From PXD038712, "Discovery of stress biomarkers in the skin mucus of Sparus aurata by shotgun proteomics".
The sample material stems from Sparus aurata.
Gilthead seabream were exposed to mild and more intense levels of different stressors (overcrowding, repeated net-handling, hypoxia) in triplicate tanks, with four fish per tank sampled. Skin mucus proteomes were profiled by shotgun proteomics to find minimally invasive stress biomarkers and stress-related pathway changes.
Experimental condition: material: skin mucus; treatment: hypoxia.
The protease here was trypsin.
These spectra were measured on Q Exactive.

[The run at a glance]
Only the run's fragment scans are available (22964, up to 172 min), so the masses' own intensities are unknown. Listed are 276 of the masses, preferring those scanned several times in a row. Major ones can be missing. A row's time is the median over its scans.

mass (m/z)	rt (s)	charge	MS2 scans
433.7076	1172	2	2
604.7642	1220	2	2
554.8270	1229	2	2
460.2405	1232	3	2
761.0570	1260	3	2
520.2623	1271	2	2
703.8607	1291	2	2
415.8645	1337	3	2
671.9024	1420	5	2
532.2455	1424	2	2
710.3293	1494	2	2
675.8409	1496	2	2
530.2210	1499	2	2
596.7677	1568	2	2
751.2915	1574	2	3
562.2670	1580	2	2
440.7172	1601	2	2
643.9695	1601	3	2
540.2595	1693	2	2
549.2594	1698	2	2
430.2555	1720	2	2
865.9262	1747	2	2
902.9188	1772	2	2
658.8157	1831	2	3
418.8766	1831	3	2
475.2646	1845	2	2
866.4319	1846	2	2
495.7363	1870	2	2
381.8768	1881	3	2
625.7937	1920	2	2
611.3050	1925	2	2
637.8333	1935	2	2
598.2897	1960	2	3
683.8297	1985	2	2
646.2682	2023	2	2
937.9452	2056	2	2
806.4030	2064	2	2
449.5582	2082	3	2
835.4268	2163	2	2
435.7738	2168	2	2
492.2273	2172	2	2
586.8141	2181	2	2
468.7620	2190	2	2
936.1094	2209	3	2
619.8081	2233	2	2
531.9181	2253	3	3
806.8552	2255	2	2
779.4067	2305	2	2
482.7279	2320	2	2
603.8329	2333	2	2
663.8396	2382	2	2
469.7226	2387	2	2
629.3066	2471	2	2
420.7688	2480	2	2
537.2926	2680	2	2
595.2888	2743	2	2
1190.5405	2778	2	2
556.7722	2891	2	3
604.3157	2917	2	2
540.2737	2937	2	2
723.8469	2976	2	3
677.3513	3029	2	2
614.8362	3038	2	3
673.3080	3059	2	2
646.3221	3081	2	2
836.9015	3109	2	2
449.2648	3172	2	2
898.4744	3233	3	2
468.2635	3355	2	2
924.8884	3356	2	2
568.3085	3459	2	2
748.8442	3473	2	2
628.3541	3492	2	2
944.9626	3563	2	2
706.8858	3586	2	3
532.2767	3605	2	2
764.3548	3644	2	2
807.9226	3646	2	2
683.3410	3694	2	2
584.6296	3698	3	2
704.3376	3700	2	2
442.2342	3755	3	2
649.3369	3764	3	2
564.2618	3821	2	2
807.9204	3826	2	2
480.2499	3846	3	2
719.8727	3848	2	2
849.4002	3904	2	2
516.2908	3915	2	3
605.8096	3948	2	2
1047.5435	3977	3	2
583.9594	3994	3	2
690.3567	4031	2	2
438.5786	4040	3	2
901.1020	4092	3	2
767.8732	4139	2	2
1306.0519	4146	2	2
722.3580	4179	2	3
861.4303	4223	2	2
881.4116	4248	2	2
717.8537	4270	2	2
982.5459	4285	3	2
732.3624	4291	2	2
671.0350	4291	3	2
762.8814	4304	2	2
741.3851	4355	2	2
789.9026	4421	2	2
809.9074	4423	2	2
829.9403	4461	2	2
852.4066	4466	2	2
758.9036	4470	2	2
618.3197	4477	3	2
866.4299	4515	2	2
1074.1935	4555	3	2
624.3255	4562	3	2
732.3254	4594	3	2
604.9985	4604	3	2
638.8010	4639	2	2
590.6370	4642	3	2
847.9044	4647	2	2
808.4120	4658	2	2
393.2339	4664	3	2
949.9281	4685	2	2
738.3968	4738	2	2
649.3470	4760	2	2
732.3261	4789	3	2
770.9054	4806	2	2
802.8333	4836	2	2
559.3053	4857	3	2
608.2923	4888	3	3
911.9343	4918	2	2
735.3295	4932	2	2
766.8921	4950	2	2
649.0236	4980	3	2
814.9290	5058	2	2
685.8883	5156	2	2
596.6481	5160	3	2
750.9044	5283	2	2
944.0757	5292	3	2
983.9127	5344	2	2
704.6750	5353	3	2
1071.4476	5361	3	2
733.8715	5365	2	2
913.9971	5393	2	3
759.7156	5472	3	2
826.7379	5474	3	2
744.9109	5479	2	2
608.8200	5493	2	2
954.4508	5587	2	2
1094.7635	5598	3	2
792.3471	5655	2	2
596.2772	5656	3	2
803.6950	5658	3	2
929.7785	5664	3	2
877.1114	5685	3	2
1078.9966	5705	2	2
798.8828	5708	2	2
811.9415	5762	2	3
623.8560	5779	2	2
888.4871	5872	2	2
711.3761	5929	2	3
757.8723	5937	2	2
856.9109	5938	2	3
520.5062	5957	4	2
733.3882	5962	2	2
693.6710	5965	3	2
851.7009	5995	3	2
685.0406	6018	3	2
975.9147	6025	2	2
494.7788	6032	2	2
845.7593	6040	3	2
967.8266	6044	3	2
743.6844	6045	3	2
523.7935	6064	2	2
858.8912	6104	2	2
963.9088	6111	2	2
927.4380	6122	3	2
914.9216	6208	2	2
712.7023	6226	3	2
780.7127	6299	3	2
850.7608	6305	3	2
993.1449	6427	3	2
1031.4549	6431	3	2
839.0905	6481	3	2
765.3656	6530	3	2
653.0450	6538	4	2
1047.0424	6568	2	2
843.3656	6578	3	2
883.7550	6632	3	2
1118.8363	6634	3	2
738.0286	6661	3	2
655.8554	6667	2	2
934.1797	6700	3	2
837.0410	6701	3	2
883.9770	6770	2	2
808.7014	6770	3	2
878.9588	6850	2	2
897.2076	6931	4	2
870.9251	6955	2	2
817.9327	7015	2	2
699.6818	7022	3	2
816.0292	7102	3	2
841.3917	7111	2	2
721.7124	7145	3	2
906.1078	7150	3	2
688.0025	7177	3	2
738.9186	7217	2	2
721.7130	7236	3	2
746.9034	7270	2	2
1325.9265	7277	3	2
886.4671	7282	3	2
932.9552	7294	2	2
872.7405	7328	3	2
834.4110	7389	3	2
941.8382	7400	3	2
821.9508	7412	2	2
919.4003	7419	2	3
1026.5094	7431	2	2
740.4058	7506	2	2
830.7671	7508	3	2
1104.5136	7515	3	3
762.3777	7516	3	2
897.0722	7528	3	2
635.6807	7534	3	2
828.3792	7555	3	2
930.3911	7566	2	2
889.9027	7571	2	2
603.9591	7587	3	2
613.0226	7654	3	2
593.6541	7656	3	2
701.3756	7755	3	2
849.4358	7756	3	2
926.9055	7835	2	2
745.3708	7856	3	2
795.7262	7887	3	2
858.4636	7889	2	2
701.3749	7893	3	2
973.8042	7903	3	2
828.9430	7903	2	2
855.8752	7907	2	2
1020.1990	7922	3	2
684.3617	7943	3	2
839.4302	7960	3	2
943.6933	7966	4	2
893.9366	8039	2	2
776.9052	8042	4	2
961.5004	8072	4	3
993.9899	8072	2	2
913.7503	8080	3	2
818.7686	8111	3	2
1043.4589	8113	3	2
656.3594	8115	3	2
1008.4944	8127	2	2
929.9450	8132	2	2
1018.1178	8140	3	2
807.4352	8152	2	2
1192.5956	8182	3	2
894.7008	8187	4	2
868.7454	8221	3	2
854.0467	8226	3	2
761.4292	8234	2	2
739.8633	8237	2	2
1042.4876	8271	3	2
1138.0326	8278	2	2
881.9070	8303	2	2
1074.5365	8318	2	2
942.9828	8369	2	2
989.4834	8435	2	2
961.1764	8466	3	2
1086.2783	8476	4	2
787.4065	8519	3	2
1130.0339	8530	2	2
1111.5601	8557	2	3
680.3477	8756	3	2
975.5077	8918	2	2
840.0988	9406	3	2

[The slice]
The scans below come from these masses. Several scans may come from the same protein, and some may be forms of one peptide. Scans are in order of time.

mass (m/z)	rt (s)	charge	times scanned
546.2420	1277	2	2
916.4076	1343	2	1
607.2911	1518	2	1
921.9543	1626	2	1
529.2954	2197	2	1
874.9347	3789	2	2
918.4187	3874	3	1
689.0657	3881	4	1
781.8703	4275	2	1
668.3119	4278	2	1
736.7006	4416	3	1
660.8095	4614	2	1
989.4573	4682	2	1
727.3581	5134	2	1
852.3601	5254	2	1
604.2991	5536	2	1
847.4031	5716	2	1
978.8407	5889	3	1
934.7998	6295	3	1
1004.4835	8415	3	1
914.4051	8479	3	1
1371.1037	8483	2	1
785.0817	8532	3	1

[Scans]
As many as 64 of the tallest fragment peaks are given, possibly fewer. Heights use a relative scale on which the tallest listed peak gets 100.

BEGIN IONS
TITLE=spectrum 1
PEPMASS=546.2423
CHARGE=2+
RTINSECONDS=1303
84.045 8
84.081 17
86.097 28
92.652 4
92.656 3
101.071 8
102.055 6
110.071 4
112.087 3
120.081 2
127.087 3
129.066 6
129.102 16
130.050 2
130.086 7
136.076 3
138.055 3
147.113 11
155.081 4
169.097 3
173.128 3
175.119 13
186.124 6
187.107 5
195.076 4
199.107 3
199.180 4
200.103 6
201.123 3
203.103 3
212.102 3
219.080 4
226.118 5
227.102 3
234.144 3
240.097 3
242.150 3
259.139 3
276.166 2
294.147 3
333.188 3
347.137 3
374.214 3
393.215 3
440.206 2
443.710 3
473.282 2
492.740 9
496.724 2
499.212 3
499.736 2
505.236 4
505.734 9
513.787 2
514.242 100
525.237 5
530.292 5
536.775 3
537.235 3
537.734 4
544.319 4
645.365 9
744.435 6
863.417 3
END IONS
Marked peaks: none
Rank 1: no confident match

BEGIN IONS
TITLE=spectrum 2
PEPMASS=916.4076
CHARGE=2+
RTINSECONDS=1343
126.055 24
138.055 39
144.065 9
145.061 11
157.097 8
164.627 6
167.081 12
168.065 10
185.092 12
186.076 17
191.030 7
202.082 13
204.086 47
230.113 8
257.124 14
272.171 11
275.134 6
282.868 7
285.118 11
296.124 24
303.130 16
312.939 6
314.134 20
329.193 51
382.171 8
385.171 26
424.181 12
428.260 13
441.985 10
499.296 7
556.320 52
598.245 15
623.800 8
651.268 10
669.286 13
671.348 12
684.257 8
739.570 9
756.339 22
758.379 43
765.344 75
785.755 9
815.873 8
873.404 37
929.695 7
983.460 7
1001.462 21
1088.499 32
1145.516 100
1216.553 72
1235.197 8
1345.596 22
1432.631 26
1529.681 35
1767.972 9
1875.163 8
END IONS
Marked peaks: 145.061 [b2], 157.097 [int. VG], 167.081 [int. PS-H2O], 185.092 [int. PS], 202.082 [b3], 272.171 [y2], 275.134 [a4], 285.118 [b4-H2O], 296.124 [int. PSE-H2O], 303.130 [b4], 314.134 [int. PSE], 329.193 [y3], 382.171 [b5-H2O], 385.171 [int. PSEA], 428.260 [y4], 499.296 [y5], 556.320 [y6], 598.245 [b7-H2O], 669.286 [b8-H2O], 671.348 [y7], 756.339 [y16-H2O^2], 758.379 [y8], 765.344 [y16^2], 815.873 [y17^2], 873.404 [y9], 983.460 [y10-H2O], 1001.462 [y10], 1088.499 [y11], 1145.516 [y12], 1216.553 [y13], 1345.596 [y14], 1432.631 [y15], 1529.681 [y16]
Rank 1: SGGTPSEAGSQDSDGAVGPR (99%)

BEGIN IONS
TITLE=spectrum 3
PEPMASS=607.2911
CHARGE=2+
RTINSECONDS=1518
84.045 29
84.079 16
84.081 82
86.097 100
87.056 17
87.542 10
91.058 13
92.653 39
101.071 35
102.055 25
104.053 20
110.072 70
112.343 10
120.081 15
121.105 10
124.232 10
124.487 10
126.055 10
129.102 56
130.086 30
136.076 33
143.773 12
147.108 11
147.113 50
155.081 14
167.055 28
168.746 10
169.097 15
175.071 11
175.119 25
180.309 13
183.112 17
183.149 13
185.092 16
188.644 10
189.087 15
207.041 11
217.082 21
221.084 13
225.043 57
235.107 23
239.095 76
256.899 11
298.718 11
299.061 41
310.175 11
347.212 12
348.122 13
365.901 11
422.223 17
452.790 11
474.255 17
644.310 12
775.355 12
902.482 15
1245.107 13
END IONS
Marked peaks: none
Rank 1: no confident match

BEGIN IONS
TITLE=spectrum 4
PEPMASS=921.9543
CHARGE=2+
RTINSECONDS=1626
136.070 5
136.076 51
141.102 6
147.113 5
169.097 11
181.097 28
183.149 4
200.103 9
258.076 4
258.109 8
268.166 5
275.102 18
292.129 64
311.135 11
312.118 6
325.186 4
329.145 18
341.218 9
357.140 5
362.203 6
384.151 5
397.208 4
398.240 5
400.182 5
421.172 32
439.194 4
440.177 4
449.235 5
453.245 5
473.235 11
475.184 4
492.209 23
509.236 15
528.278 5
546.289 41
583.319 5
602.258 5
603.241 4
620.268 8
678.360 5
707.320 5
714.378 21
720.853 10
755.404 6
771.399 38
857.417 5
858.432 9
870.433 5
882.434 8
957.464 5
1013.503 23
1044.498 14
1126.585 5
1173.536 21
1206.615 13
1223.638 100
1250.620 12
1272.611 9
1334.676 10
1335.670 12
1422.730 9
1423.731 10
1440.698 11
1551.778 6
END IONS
Marked peaks: 136.076 [immonium Y], 141.102 [int. PA-CO], 147.113 [y1], 169.097 [int. PA], 200.103 [int. AQ], 258.109 [int. QE], 275.102 [b2-NH3], 292.129 [b2], 311.135 [int. QEA-H2O], 325.186 [int. PIN], 329.145 [int. QEA], 362.203 [y3], 400.182 [int. PSSQ], 421.172 [b3], 449.235 [y4], 453.245 [int. QPIN], 475.184 [b4-NH3], 492.209 [b4], 528.278 [y5-H2O], 546.289 [y5], 602.258 [b5-H2O], 603.241 [b5-NH3], 620.268 [b5], 714.378 [y7], 771.399 [y8], 882.434 [y9-NH3], 1013.503 [y10], 1126.585 [y11], 1206.615 [y12-NH3], 1223.638 [y12], 1334.676 [y13-NH3], 1335.670 [y13-NH3 M+1], 1422.730 [y14], 1423.731 [y14 M+1], 1551.778 [y15]
Rank 1: YQEAQPINQGPAPSSQK (99%)

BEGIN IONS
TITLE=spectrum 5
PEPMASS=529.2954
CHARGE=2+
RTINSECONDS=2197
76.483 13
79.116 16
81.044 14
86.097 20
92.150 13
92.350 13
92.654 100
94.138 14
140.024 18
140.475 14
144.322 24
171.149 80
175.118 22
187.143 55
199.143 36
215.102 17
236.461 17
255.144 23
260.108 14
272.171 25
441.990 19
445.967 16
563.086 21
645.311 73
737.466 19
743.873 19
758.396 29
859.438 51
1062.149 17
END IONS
Marked peaks: 86.097 [immonium L/I], 171.149 [a2], 175.118 [y1], 199.143 [b2], 255.144 [y2-NH3], 260.108 [int. MQ], 272.171 [y2], 645.311 [y5], 758.396 [y6], 859.438 [y7]
Rank 1: VVTIMQNPR (99%)

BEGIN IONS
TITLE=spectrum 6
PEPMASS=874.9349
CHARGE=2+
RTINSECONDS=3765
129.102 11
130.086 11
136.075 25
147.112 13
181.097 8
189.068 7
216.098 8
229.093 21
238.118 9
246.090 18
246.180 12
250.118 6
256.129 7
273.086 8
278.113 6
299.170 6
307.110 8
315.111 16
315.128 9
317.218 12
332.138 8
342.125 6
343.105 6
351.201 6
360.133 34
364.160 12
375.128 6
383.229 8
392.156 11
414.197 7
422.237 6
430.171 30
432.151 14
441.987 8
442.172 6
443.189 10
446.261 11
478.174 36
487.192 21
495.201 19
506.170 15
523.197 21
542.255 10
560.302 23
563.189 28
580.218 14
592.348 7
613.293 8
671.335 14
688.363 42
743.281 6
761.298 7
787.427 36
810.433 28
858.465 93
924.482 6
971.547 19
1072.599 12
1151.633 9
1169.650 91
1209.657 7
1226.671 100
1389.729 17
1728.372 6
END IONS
Marked peaks: 129.102 [y1-H2O], 130.086 [y1-NH3], 136.075 [immonium Y], 147.112 [y1], 189.068 [b2], 229.093 [int. GGN], 238.118 [int. GPT-H2O], 246.090 [b3], 246.180 [y2], 250.118 [int. NY-CO], 256.129 [int. GPT], 278.113 [int. NY], 299.170 [int. AVQ], 315.128 [int. NEA], 317.218 [y3], 332.138 [a4], 342.125 [b4-H2O], 343.105 [b4-NH3], 360.133 [b4], 383.229 [int. PTIA], 392.156 [int. GGNY], 414.197 [int. NEAV], 443.189 [int. QNEA], 446.261 [y4], 495.201 [a5], 506.170 [b5-NH3], 523.197 [b5], 560.302 [y5], 563.189 [b6-NH3], 580.218 [b6], 671.335 [y6-NH3], 688.363 [y6], 761.298 [b8-NH3], 787.427 [y7], 858.465 [y8], 971.547 [y9], 1072.599 [y10], 1151.633 [y11-H2O], 1169.650 [y11], 1226.671 [y12], 1389.729 [y13]
Rank 1: MGGNYGPTIAVQNEAVK (99%)

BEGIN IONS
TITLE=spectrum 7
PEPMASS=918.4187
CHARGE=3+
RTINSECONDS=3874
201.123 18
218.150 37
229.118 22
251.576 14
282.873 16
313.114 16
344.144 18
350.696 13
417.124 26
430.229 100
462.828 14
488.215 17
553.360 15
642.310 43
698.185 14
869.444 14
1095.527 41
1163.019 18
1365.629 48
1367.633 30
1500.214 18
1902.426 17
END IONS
Marked peaks: 201.123 [a2], 218.150 [y2], 229.118 [b2], 344.144 [b3], 417.124 [int. DDAD], 430.229 [y4], 642.310 [y6], 869.444 [y8], 1095.527 [y10]
Rank 1: IDDADDTKPEEWDKPENIPDPDAK (90%)

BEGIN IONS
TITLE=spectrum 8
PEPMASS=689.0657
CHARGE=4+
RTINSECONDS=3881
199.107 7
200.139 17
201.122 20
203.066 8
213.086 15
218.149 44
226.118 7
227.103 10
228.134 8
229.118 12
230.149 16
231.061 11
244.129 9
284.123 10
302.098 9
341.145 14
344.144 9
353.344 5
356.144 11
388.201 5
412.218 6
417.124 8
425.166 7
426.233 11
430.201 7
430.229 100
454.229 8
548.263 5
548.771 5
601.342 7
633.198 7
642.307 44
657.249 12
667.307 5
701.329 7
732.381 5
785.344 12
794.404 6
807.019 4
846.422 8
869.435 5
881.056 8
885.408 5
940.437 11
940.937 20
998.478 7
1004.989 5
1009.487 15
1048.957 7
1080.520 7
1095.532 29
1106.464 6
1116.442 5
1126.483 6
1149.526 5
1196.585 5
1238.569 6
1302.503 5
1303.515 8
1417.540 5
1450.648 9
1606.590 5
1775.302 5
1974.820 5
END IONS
Same neutral mass as scan 7, at another charge and at about the same time. Shared peaks include scan 7's b2, b3, y2, y4, y6, y8 and y10.
Marked peaks: 199.107 [int. PE-CO], 200.139 [y2-H2O], 201.122 [a2], 203.066 [int. DD-CO], 213.086 [int. PD], 218.149 [y2], 227.103 [int. PE], 228.134 [int. NI], 229.118 [b2], 230.149 [int. TK], 231.061 [int. DD], 244.129 [int. DK], 284.123 [int. PDA], 302.098 [int. DDA], 341.145 [int. PEN], 344.144 [b3], 356.144 [int. PEE], 412.218 [y4-H2O], 417.124 [int. DDAD], 425.166 [int. PDPD], 430.229 [y4], 454.229 [int. PENI], 548.263 [y10^2], 642.307 [y6], 657.249 [int. PEEWD], 785.344 [int. PEEWDK], 869.435 [y8], 940.437 [y16^2], 940.937 [y16^2 M+1], 998.478 [y9], 1095.532 [y10]
Rank 1: IDDADDTKPEEWDKPENIPDPDAK (90%)

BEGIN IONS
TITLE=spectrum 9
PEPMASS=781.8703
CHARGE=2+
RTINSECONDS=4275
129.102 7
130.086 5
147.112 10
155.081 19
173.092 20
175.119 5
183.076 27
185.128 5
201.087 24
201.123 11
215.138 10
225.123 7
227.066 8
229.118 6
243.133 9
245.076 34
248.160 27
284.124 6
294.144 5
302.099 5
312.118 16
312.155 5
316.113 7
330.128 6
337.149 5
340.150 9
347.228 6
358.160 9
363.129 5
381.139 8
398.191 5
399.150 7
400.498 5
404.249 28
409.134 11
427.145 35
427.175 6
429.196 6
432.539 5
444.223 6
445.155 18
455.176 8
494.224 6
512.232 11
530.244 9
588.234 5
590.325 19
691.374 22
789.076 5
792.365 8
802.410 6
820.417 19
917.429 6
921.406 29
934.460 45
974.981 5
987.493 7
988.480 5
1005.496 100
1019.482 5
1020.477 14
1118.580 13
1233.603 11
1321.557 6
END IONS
Marked peaks: 129.102 [y1-H2O], 130.086 [y1-NH3], 147.112 [y1], 173.092 [a2], 183.076 [b2-H2O], 185.128 [int. IA], 201.087 [b2], 201.123 [int. VT], 227.066 [int. ED-H2O], 229.118 [int. DI], 245.076 [int. ED], 248.160 [y2], 312.118 [b3-H2O], 316.113 [int. AED], 330.128 [b3], 347.228 [y3], 404.249 [y4], 427.145 [b4-H2O], 429.196 [int. AEDI], 444.223 [int. TWGV], 445.155 [b4], 590.325 [y5], 691.374 [y6], 802.410 [y7-H2O], 820.417 [y7], 917.429 [y8-NH3], 934.460 [y8], 987.493 [y9-H2O], 1005.496 [y9], 1118.580 [y10], 1233.603 [y11]
Rank 1: EAEDIANETWGVTK (99%)
Probable second peptide in the scan: ELDDAVESADVMNR, charge 2, m/z 782.35; its peaks: 175.119 [y1], 243.133 [b2], 358.160 [b3], 792.365 [y7], 921.406 [y8], 1020.477 [y9], 1321.557 [y12]

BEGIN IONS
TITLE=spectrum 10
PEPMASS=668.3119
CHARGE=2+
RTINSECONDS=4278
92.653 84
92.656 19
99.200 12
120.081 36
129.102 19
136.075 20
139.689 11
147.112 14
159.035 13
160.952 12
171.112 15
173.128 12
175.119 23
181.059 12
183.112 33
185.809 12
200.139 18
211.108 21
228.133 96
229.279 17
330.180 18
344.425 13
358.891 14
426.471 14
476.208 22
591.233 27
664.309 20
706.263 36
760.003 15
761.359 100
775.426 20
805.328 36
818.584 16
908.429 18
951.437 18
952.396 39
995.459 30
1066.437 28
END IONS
Marked peaks: 120.081 [immonium F], 171.112 [b2], 175.119 [y1], 476.208 [y4], 591.233 [y5], 706.263 [y6], 805.328 [y7], 952.396 [y8], 1066.437 [y9]
Rank 1: LGVNFVDDGEDR (99%)
Probable second peptide in the scan: LNISFPATGC[+57.0215]QK, charge 2, m/z 668.34; its peaks: 147.112 [y1], 228.133 [b2], 664.309 [y6], 761.359 [y7], 908.429 [y8], 995.459 [y9]

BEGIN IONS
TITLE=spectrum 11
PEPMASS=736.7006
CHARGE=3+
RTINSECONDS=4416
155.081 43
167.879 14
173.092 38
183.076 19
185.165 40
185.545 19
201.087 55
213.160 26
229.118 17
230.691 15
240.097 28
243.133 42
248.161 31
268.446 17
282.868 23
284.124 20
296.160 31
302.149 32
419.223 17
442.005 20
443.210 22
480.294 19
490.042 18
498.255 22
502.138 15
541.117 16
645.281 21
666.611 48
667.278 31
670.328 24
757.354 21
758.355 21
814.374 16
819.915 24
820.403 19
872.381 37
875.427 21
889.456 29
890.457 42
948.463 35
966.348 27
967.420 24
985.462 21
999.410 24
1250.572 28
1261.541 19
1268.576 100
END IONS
Marked peaks: 173.092 [a2], 183.076 [b2-H2O], 201.087 [b2], 248.161 [y2], 284.124 [int. PAD], 296.160 [b3-H2O], 443.210 [b4], 498.255 [y4], 757.354 [y6], 872.381 [y7], 985.462 [y8], 1250.572 [y11-H2O], 1268.576 [y11]
Rank 1: EALEQAGLKPADIDC[+57.0215]VSYTK (90%)

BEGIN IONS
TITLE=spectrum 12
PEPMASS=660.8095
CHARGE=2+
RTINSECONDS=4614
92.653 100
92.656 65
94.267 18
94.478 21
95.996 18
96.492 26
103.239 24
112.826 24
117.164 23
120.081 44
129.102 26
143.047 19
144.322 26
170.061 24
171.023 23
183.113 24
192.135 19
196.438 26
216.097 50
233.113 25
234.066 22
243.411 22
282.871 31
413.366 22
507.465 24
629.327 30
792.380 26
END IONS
Marked peaks: 120.081 [immonium F], 129.102 [y1-H2O], 216.097 [b2], 629.327 [y5]
Rank 1: TNM[+15.9949]TEVFSFTK (60%)

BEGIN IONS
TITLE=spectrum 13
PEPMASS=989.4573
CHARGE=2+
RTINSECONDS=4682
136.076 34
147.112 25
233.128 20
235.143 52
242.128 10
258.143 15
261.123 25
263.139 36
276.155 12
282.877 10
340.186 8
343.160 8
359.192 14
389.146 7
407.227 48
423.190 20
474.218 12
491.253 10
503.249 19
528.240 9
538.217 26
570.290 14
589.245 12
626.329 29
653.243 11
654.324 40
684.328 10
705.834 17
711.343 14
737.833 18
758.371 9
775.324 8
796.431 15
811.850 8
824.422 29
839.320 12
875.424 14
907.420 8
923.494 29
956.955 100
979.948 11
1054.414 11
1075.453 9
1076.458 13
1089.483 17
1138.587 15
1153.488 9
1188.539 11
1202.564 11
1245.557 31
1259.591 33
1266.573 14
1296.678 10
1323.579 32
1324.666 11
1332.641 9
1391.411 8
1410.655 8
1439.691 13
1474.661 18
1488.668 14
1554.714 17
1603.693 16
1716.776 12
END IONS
Marked peaks: 136.076 [immonium Y], 147.112 [y1], 235.143 [a2], 263.139 [b2], 343.160 [int. IDN], 407.227 [y3], 491.253 [b4], 570.290 [y4], 758.371 [y6], 1075.453 [y9], 1188.539 [y10], 1245.557 [y11]
Rank 1: YVIDNQGIDSDTSYPYK (99%)
Probable second peptide in the scan: YPIEHGIITNWDDM[+15.9949]EK, charge 2, m/z 988.96; its peaks: 261.123 [b2], 276.155 [y2], 423.190 [y3], 503.249 [b4], 538.217 [y4], 653.243 [y5], 839.320 [y6], 923.494 [b8], 1054.414 [y8], 1138.587 [b10], 1324.666 [b11], 1439.691 [b12], 1474.661 [y12], 1554.714 [b13], 1603.693 [y13], 1716.776 [y14]

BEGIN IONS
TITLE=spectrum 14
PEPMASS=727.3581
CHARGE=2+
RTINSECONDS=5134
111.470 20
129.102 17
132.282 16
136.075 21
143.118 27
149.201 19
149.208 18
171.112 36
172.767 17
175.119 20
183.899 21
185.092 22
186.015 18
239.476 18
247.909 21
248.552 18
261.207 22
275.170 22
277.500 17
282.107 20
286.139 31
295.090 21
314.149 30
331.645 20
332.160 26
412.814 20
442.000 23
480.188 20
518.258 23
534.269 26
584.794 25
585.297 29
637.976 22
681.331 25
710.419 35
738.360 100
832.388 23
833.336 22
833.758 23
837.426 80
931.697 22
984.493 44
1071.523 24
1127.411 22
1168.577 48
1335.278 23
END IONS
Marked peaks: 129.102 [y1-H2O], 143.118 [a2], 171.112 [b2], 185.092 [int. PS], 275.170 [y2], 286.139 [b3], 314.149 [int. PSF-H2O], 332.160 [int. PSF], 534.269 [y4], 584.794 [y10^2], 585.297 [y10^2 M+1], 681.331 [y5], 738.360 [y6], 837.426 [y7], 984.493 [y8], 1071.523 [y9], 1168.577 [y10]
Rank 1: VADPSFVGFC[+57.0215]VQK (99%)

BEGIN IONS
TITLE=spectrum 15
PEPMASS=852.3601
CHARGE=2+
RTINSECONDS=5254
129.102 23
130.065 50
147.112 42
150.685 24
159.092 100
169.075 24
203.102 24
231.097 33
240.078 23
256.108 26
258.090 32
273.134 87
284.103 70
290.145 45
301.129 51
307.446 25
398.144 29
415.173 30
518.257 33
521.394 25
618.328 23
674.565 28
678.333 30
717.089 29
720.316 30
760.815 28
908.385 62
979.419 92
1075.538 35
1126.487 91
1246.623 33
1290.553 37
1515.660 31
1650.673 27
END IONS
Marked peaks: 129.102 [y1-H2O], 147.112 [y1], 159.092 [immonium W], 203.102 [int. ET-CO], 231.097 [int. ET], 273.134 [a2], 284.103 [b2-NH3], 301.129 [b2], 398.144 [b3-NH3], 415.173 [b3], 678.333 [y6], 908.385 [y8], 979.419 [y9], 1126.487 [y10]
Rank 1: NWNYFADDETDSVK (99%)

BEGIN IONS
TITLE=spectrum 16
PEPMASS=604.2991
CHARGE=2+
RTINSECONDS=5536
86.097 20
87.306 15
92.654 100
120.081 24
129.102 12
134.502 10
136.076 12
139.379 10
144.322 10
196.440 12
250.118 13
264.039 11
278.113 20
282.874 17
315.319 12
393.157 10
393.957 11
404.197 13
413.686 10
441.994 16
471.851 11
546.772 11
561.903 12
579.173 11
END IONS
Marked peaks: 86.097 [immonium L/I], 129.102 [y1-H2O], 136.076 [immonium Y], 250.118 [a2], 278.113 [b2], 404.197 [y3]
Rank 1: NYNWLLC[+57.0215]PK (90%)

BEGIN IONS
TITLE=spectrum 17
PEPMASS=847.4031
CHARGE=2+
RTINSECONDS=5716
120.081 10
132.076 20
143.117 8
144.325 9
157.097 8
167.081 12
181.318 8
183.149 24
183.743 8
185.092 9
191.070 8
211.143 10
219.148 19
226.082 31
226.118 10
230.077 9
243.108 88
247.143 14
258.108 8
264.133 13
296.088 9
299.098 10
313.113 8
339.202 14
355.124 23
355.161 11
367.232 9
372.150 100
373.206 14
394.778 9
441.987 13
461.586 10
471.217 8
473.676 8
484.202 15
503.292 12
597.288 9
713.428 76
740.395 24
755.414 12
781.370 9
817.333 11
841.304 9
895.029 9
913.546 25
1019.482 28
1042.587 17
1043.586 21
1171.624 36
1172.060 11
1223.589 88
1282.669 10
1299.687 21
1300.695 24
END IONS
Marked peaks: 120.081 [immonium F], 226.082 [b2-NH3], 243.108 [b2], 355.124 [b3-NH3], 355.161 [int. PQE], 372.150 [b3], 471.217 [b4], 484.202 [int. PQEE], 740.395 [y6], 781.370 [y13-H2O^2], 1223.589 [y10]
Rank 1: NQEVPQEEFGEFIK (90%)

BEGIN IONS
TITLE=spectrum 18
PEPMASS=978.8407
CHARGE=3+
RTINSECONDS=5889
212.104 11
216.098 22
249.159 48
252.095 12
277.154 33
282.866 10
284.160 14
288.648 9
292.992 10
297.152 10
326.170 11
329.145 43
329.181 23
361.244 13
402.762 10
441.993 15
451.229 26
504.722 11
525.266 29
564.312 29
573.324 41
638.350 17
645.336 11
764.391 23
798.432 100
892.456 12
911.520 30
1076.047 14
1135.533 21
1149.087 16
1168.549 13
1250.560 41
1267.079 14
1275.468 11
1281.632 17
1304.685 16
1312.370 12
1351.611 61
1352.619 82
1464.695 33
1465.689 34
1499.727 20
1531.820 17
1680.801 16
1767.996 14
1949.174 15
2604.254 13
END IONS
Marked peaks: 284.160 [int. SPV], 326.170 [int. PDL], 329.145 [b4], 361.244 [y3], 525.266 [b6], 573.324 [y5], 638.350 [b7], 798.432 [y7], 911.520 [y8], 1149.087 [y22^2], 1304.685 [y12], 1531.820 [y14]
Rank 1: PSGSPVIFAGGQAYAVQGQHAIPQPDLTK (90%)

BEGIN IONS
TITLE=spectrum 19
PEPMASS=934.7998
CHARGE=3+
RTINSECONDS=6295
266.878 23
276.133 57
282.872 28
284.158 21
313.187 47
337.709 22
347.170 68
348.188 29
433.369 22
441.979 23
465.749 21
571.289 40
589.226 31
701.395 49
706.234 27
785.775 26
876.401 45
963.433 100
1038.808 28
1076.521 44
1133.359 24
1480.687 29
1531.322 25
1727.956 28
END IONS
Marked peaks: 276.133 [b2], 313.187 [int. QAL], 347.170 [b3], 348.188 [y3], 571.289 [b5-NH3], 701.395 [b6], 876.401 [y8], 963.433 [y9], 1076.521 [y10]
Rank 1: FQALQIPEPVDTQTSAISAQEAESNK (90%)

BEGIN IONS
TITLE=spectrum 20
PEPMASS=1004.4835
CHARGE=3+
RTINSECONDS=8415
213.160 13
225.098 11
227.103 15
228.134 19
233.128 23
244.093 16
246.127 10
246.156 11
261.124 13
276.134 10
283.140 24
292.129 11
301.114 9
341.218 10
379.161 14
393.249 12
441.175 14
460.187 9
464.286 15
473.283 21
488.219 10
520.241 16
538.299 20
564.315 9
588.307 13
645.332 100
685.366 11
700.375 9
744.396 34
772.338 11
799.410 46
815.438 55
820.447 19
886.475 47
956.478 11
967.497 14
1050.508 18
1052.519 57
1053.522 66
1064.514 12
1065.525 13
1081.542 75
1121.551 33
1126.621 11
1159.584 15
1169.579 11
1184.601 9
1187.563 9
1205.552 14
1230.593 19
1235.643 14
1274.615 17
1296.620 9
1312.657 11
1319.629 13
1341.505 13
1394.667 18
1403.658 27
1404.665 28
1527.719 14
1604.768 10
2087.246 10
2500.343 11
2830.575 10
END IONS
Marked peaks: 213.160 [int. LV], 227.103 [int. PE], 228.134 [int. QV], 244.093 [int. DQ], 246.156 [y2], 283.140 [int. NPA], 301.114 [int. GDQ], 460.187 [int. DC[+57.0215]LA], 473.283 [y4], 538.299 [b5], 588.307 [y5], 645.332 [y6], 685.366 [b6], 744.396 [y7], 799.410 [b7], 815.438 [y8], 886.475 [y9], 967.497 [b9], 1064.514 [b10-NH3], 1065.525 [b10-NH3 M+1], 1081.542 [b10], 1159.584 [y11], 1274.615 [y12], 1403.658 [y13], 1404.665 [y13 M+1]
Rank 1: HTSLVFNPANPETSIEDC[+57.0215]LAAVGDQVAR (90%)

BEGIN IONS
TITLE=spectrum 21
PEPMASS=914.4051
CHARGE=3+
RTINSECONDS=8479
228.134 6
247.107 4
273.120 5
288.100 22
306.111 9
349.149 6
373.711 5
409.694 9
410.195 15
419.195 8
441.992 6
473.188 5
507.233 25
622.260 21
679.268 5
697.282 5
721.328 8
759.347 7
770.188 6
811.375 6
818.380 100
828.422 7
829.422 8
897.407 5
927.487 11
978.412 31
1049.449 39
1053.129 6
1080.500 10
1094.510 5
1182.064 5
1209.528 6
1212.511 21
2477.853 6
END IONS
Marked peaks: 228.134 [int. IN], 273.120 [int. NAS], 288.100 [b3-H2O], 306.111 [b3], 349.149 [int. SNF], 409.694 [y7^2], 419.195 [b4], 507.233 [y4], 622.260 [y5], 679.268 [b6-H2O], 697.282 [b6], 721.328 [y6], 818.380 [y7], 978.412 [y8], 1049.449 [y9], 1094.510 [b10], 1212.511 [y10]
Rank 1: SSMIYDVINASSNFYAC[+57.0215]PVDTAC[+57.0215]R (90%)

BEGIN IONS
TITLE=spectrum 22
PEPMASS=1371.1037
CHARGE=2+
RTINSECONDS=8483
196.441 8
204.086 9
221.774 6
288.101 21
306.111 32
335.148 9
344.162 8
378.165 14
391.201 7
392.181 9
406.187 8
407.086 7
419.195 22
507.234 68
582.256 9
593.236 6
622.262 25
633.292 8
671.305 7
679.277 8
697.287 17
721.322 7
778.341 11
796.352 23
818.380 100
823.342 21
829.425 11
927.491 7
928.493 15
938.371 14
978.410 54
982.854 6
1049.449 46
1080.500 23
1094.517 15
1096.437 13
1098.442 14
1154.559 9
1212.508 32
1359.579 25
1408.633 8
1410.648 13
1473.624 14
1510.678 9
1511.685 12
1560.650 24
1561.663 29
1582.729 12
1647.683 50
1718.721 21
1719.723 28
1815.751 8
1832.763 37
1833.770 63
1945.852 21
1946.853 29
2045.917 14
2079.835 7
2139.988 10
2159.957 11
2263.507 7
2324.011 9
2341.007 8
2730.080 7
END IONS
Same neutral mass as scan 21, at another charge and at about the same time. Recurring here: scan 21's b10, y4, y5, y6, y7, y8, y9 and y10.
Marked peaks: 288.101 [b3-H2O], 306.111 [b3], 335.148 [y2], 378.165 [int. YDV], 391.201 [a4], 392.181 [int. IYD], 406.187 [y3], 419.195 [b4], 507.234 [y4], 582.256 [b5], 622.262 [y5], 679.277 [b6-H2O], 697.287 [b6], 721.322 [y6], 778.341 [b7-H2O], 796.352 [b7], 818.380 [y7], 978.410 [y8], 1049.449 [y9], 1094.517 [b10], 1212.508 [y10], 1359.579 [y11], 1473.624 [y12], 1511.685 [b14-H2O], 1560.650 [y13], 1561.663 [y13 M+1], 1647.683 [y14], 1718.721 [y15], 1719.723 [y15 M+1], 1815.751 [y16-NH3], 1832.763 [y16], 1833.770 [y16 M+1], 1945.852 [y17], 1946.853 [y17 M+1], 2159.957 [y19]
Rank 1: SSMIYDVINASSNFYAC[+57.0215]PVDTAC[+57.0215]R (99%)

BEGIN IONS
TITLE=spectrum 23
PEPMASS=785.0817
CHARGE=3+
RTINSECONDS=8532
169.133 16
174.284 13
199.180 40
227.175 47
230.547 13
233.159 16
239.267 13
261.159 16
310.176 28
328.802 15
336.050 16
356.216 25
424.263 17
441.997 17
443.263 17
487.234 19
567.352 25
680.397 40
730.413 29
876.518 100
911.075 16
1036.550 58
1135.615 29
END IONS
Marked peaks: 199.180 [a2], 227.175 [b2], 310.176 [y2], 356.216 [b3], 567.352 [int. PVGSLL], 680.397 [y6], 730.413 [b7], 876.518 [y8], 1036.550 [y9], 1135.615 [y10]
Rank 1: ILEVFGAGTAC[+57.0215]VVC[+57.0215]PVGSLLYK (90%)

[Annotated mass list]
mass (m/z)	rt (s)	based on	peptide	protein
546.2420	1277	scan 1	unlabelled	-
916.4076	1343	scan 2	SGGTPSEAGSQDSDGAVGPR	DYNC1I2
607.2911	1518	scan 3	unlabelled	-
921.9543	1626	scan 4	YQEAQPINQGPAPSSQK	CTNND1
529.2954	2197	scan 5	VVTIMQNPR	RPS18
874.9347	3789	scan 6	MGGNYGPTIAVQNEAVK	BCAT2
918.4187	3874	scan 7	IDDADDTKPEEWDKPENIPDPDAK	calr3b
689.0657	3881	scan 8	IDDADDTKPEEWDKPENIPDPDAK	calr3b
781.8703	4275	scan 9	EAEDIANETWGVTK	calr3b
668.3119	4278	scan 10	LGVNFVDDGEDR	RBM45
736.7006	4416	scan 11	EALEQAGLKPADIDC[+57.0215]VSYTK	OSGEP
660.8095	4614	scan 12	TNM[+15.9949]TEVFSFTK (uncertain)	Bryoporin-like (A0A671XID9), if the peptide is right
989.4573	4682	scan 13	YVIDNQGIDSDTSYPYK	a variant or close relative of CTSS
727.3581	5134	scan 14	VADPSFVGFC[+57.0215]VQK	UAP1
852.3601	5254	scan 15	NWNYFADDETDSVK	DNAJC2
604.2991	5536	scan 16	NYNWLLC[+57.0215]PK	Uncharacterized protein (A0A671UC62)
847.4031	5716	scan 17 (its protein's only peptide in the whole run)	NQEVPQEEFGEFIK	FKBP10 (rests on one peptide)
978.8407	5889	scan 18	PSGSPVIFAGGQAYAVQGQHAIPQPDLTK	Poly(rC) binding protein 2 (A0A671WDK8)
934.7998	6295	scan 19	FQALQIPEPVDTQTSAISAQEAESNK	ATP synthase subunit d, mitochondrial (A0A671TY78)
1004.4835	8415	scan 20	HTSLVFNPANPETSIEDC[+57.0215]LAAVGDQVAR	bcl2l13
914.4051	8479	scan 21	SSMIYDVINASSNFYAC[+57.0215]PVDTAC[+57.0215]R	PSAT1
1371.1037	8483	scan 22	SSMIYDVINASSNFYAC[+57.0215]PVDTAC[+57.0215]R	PSAT1
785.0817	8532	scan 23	ILEVFGAGTAC[+57.0215]VVC[+57.0215]PVGSLLYK	BCAT2

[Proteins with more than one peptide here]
- Scans 6 and 23: 2 peptides of Branched-chain-amino-acid aminotransferase (BCAT2, A0A671XCP9). These scans cover residues 227-243 and 329-350 of its 390 residues.
- Scans 7, 8 and 9: 2 peptides of Calreticulin (calr3b, A0A671YW03). These scans cover residues 224-247 and 337-350 of its 446 residues.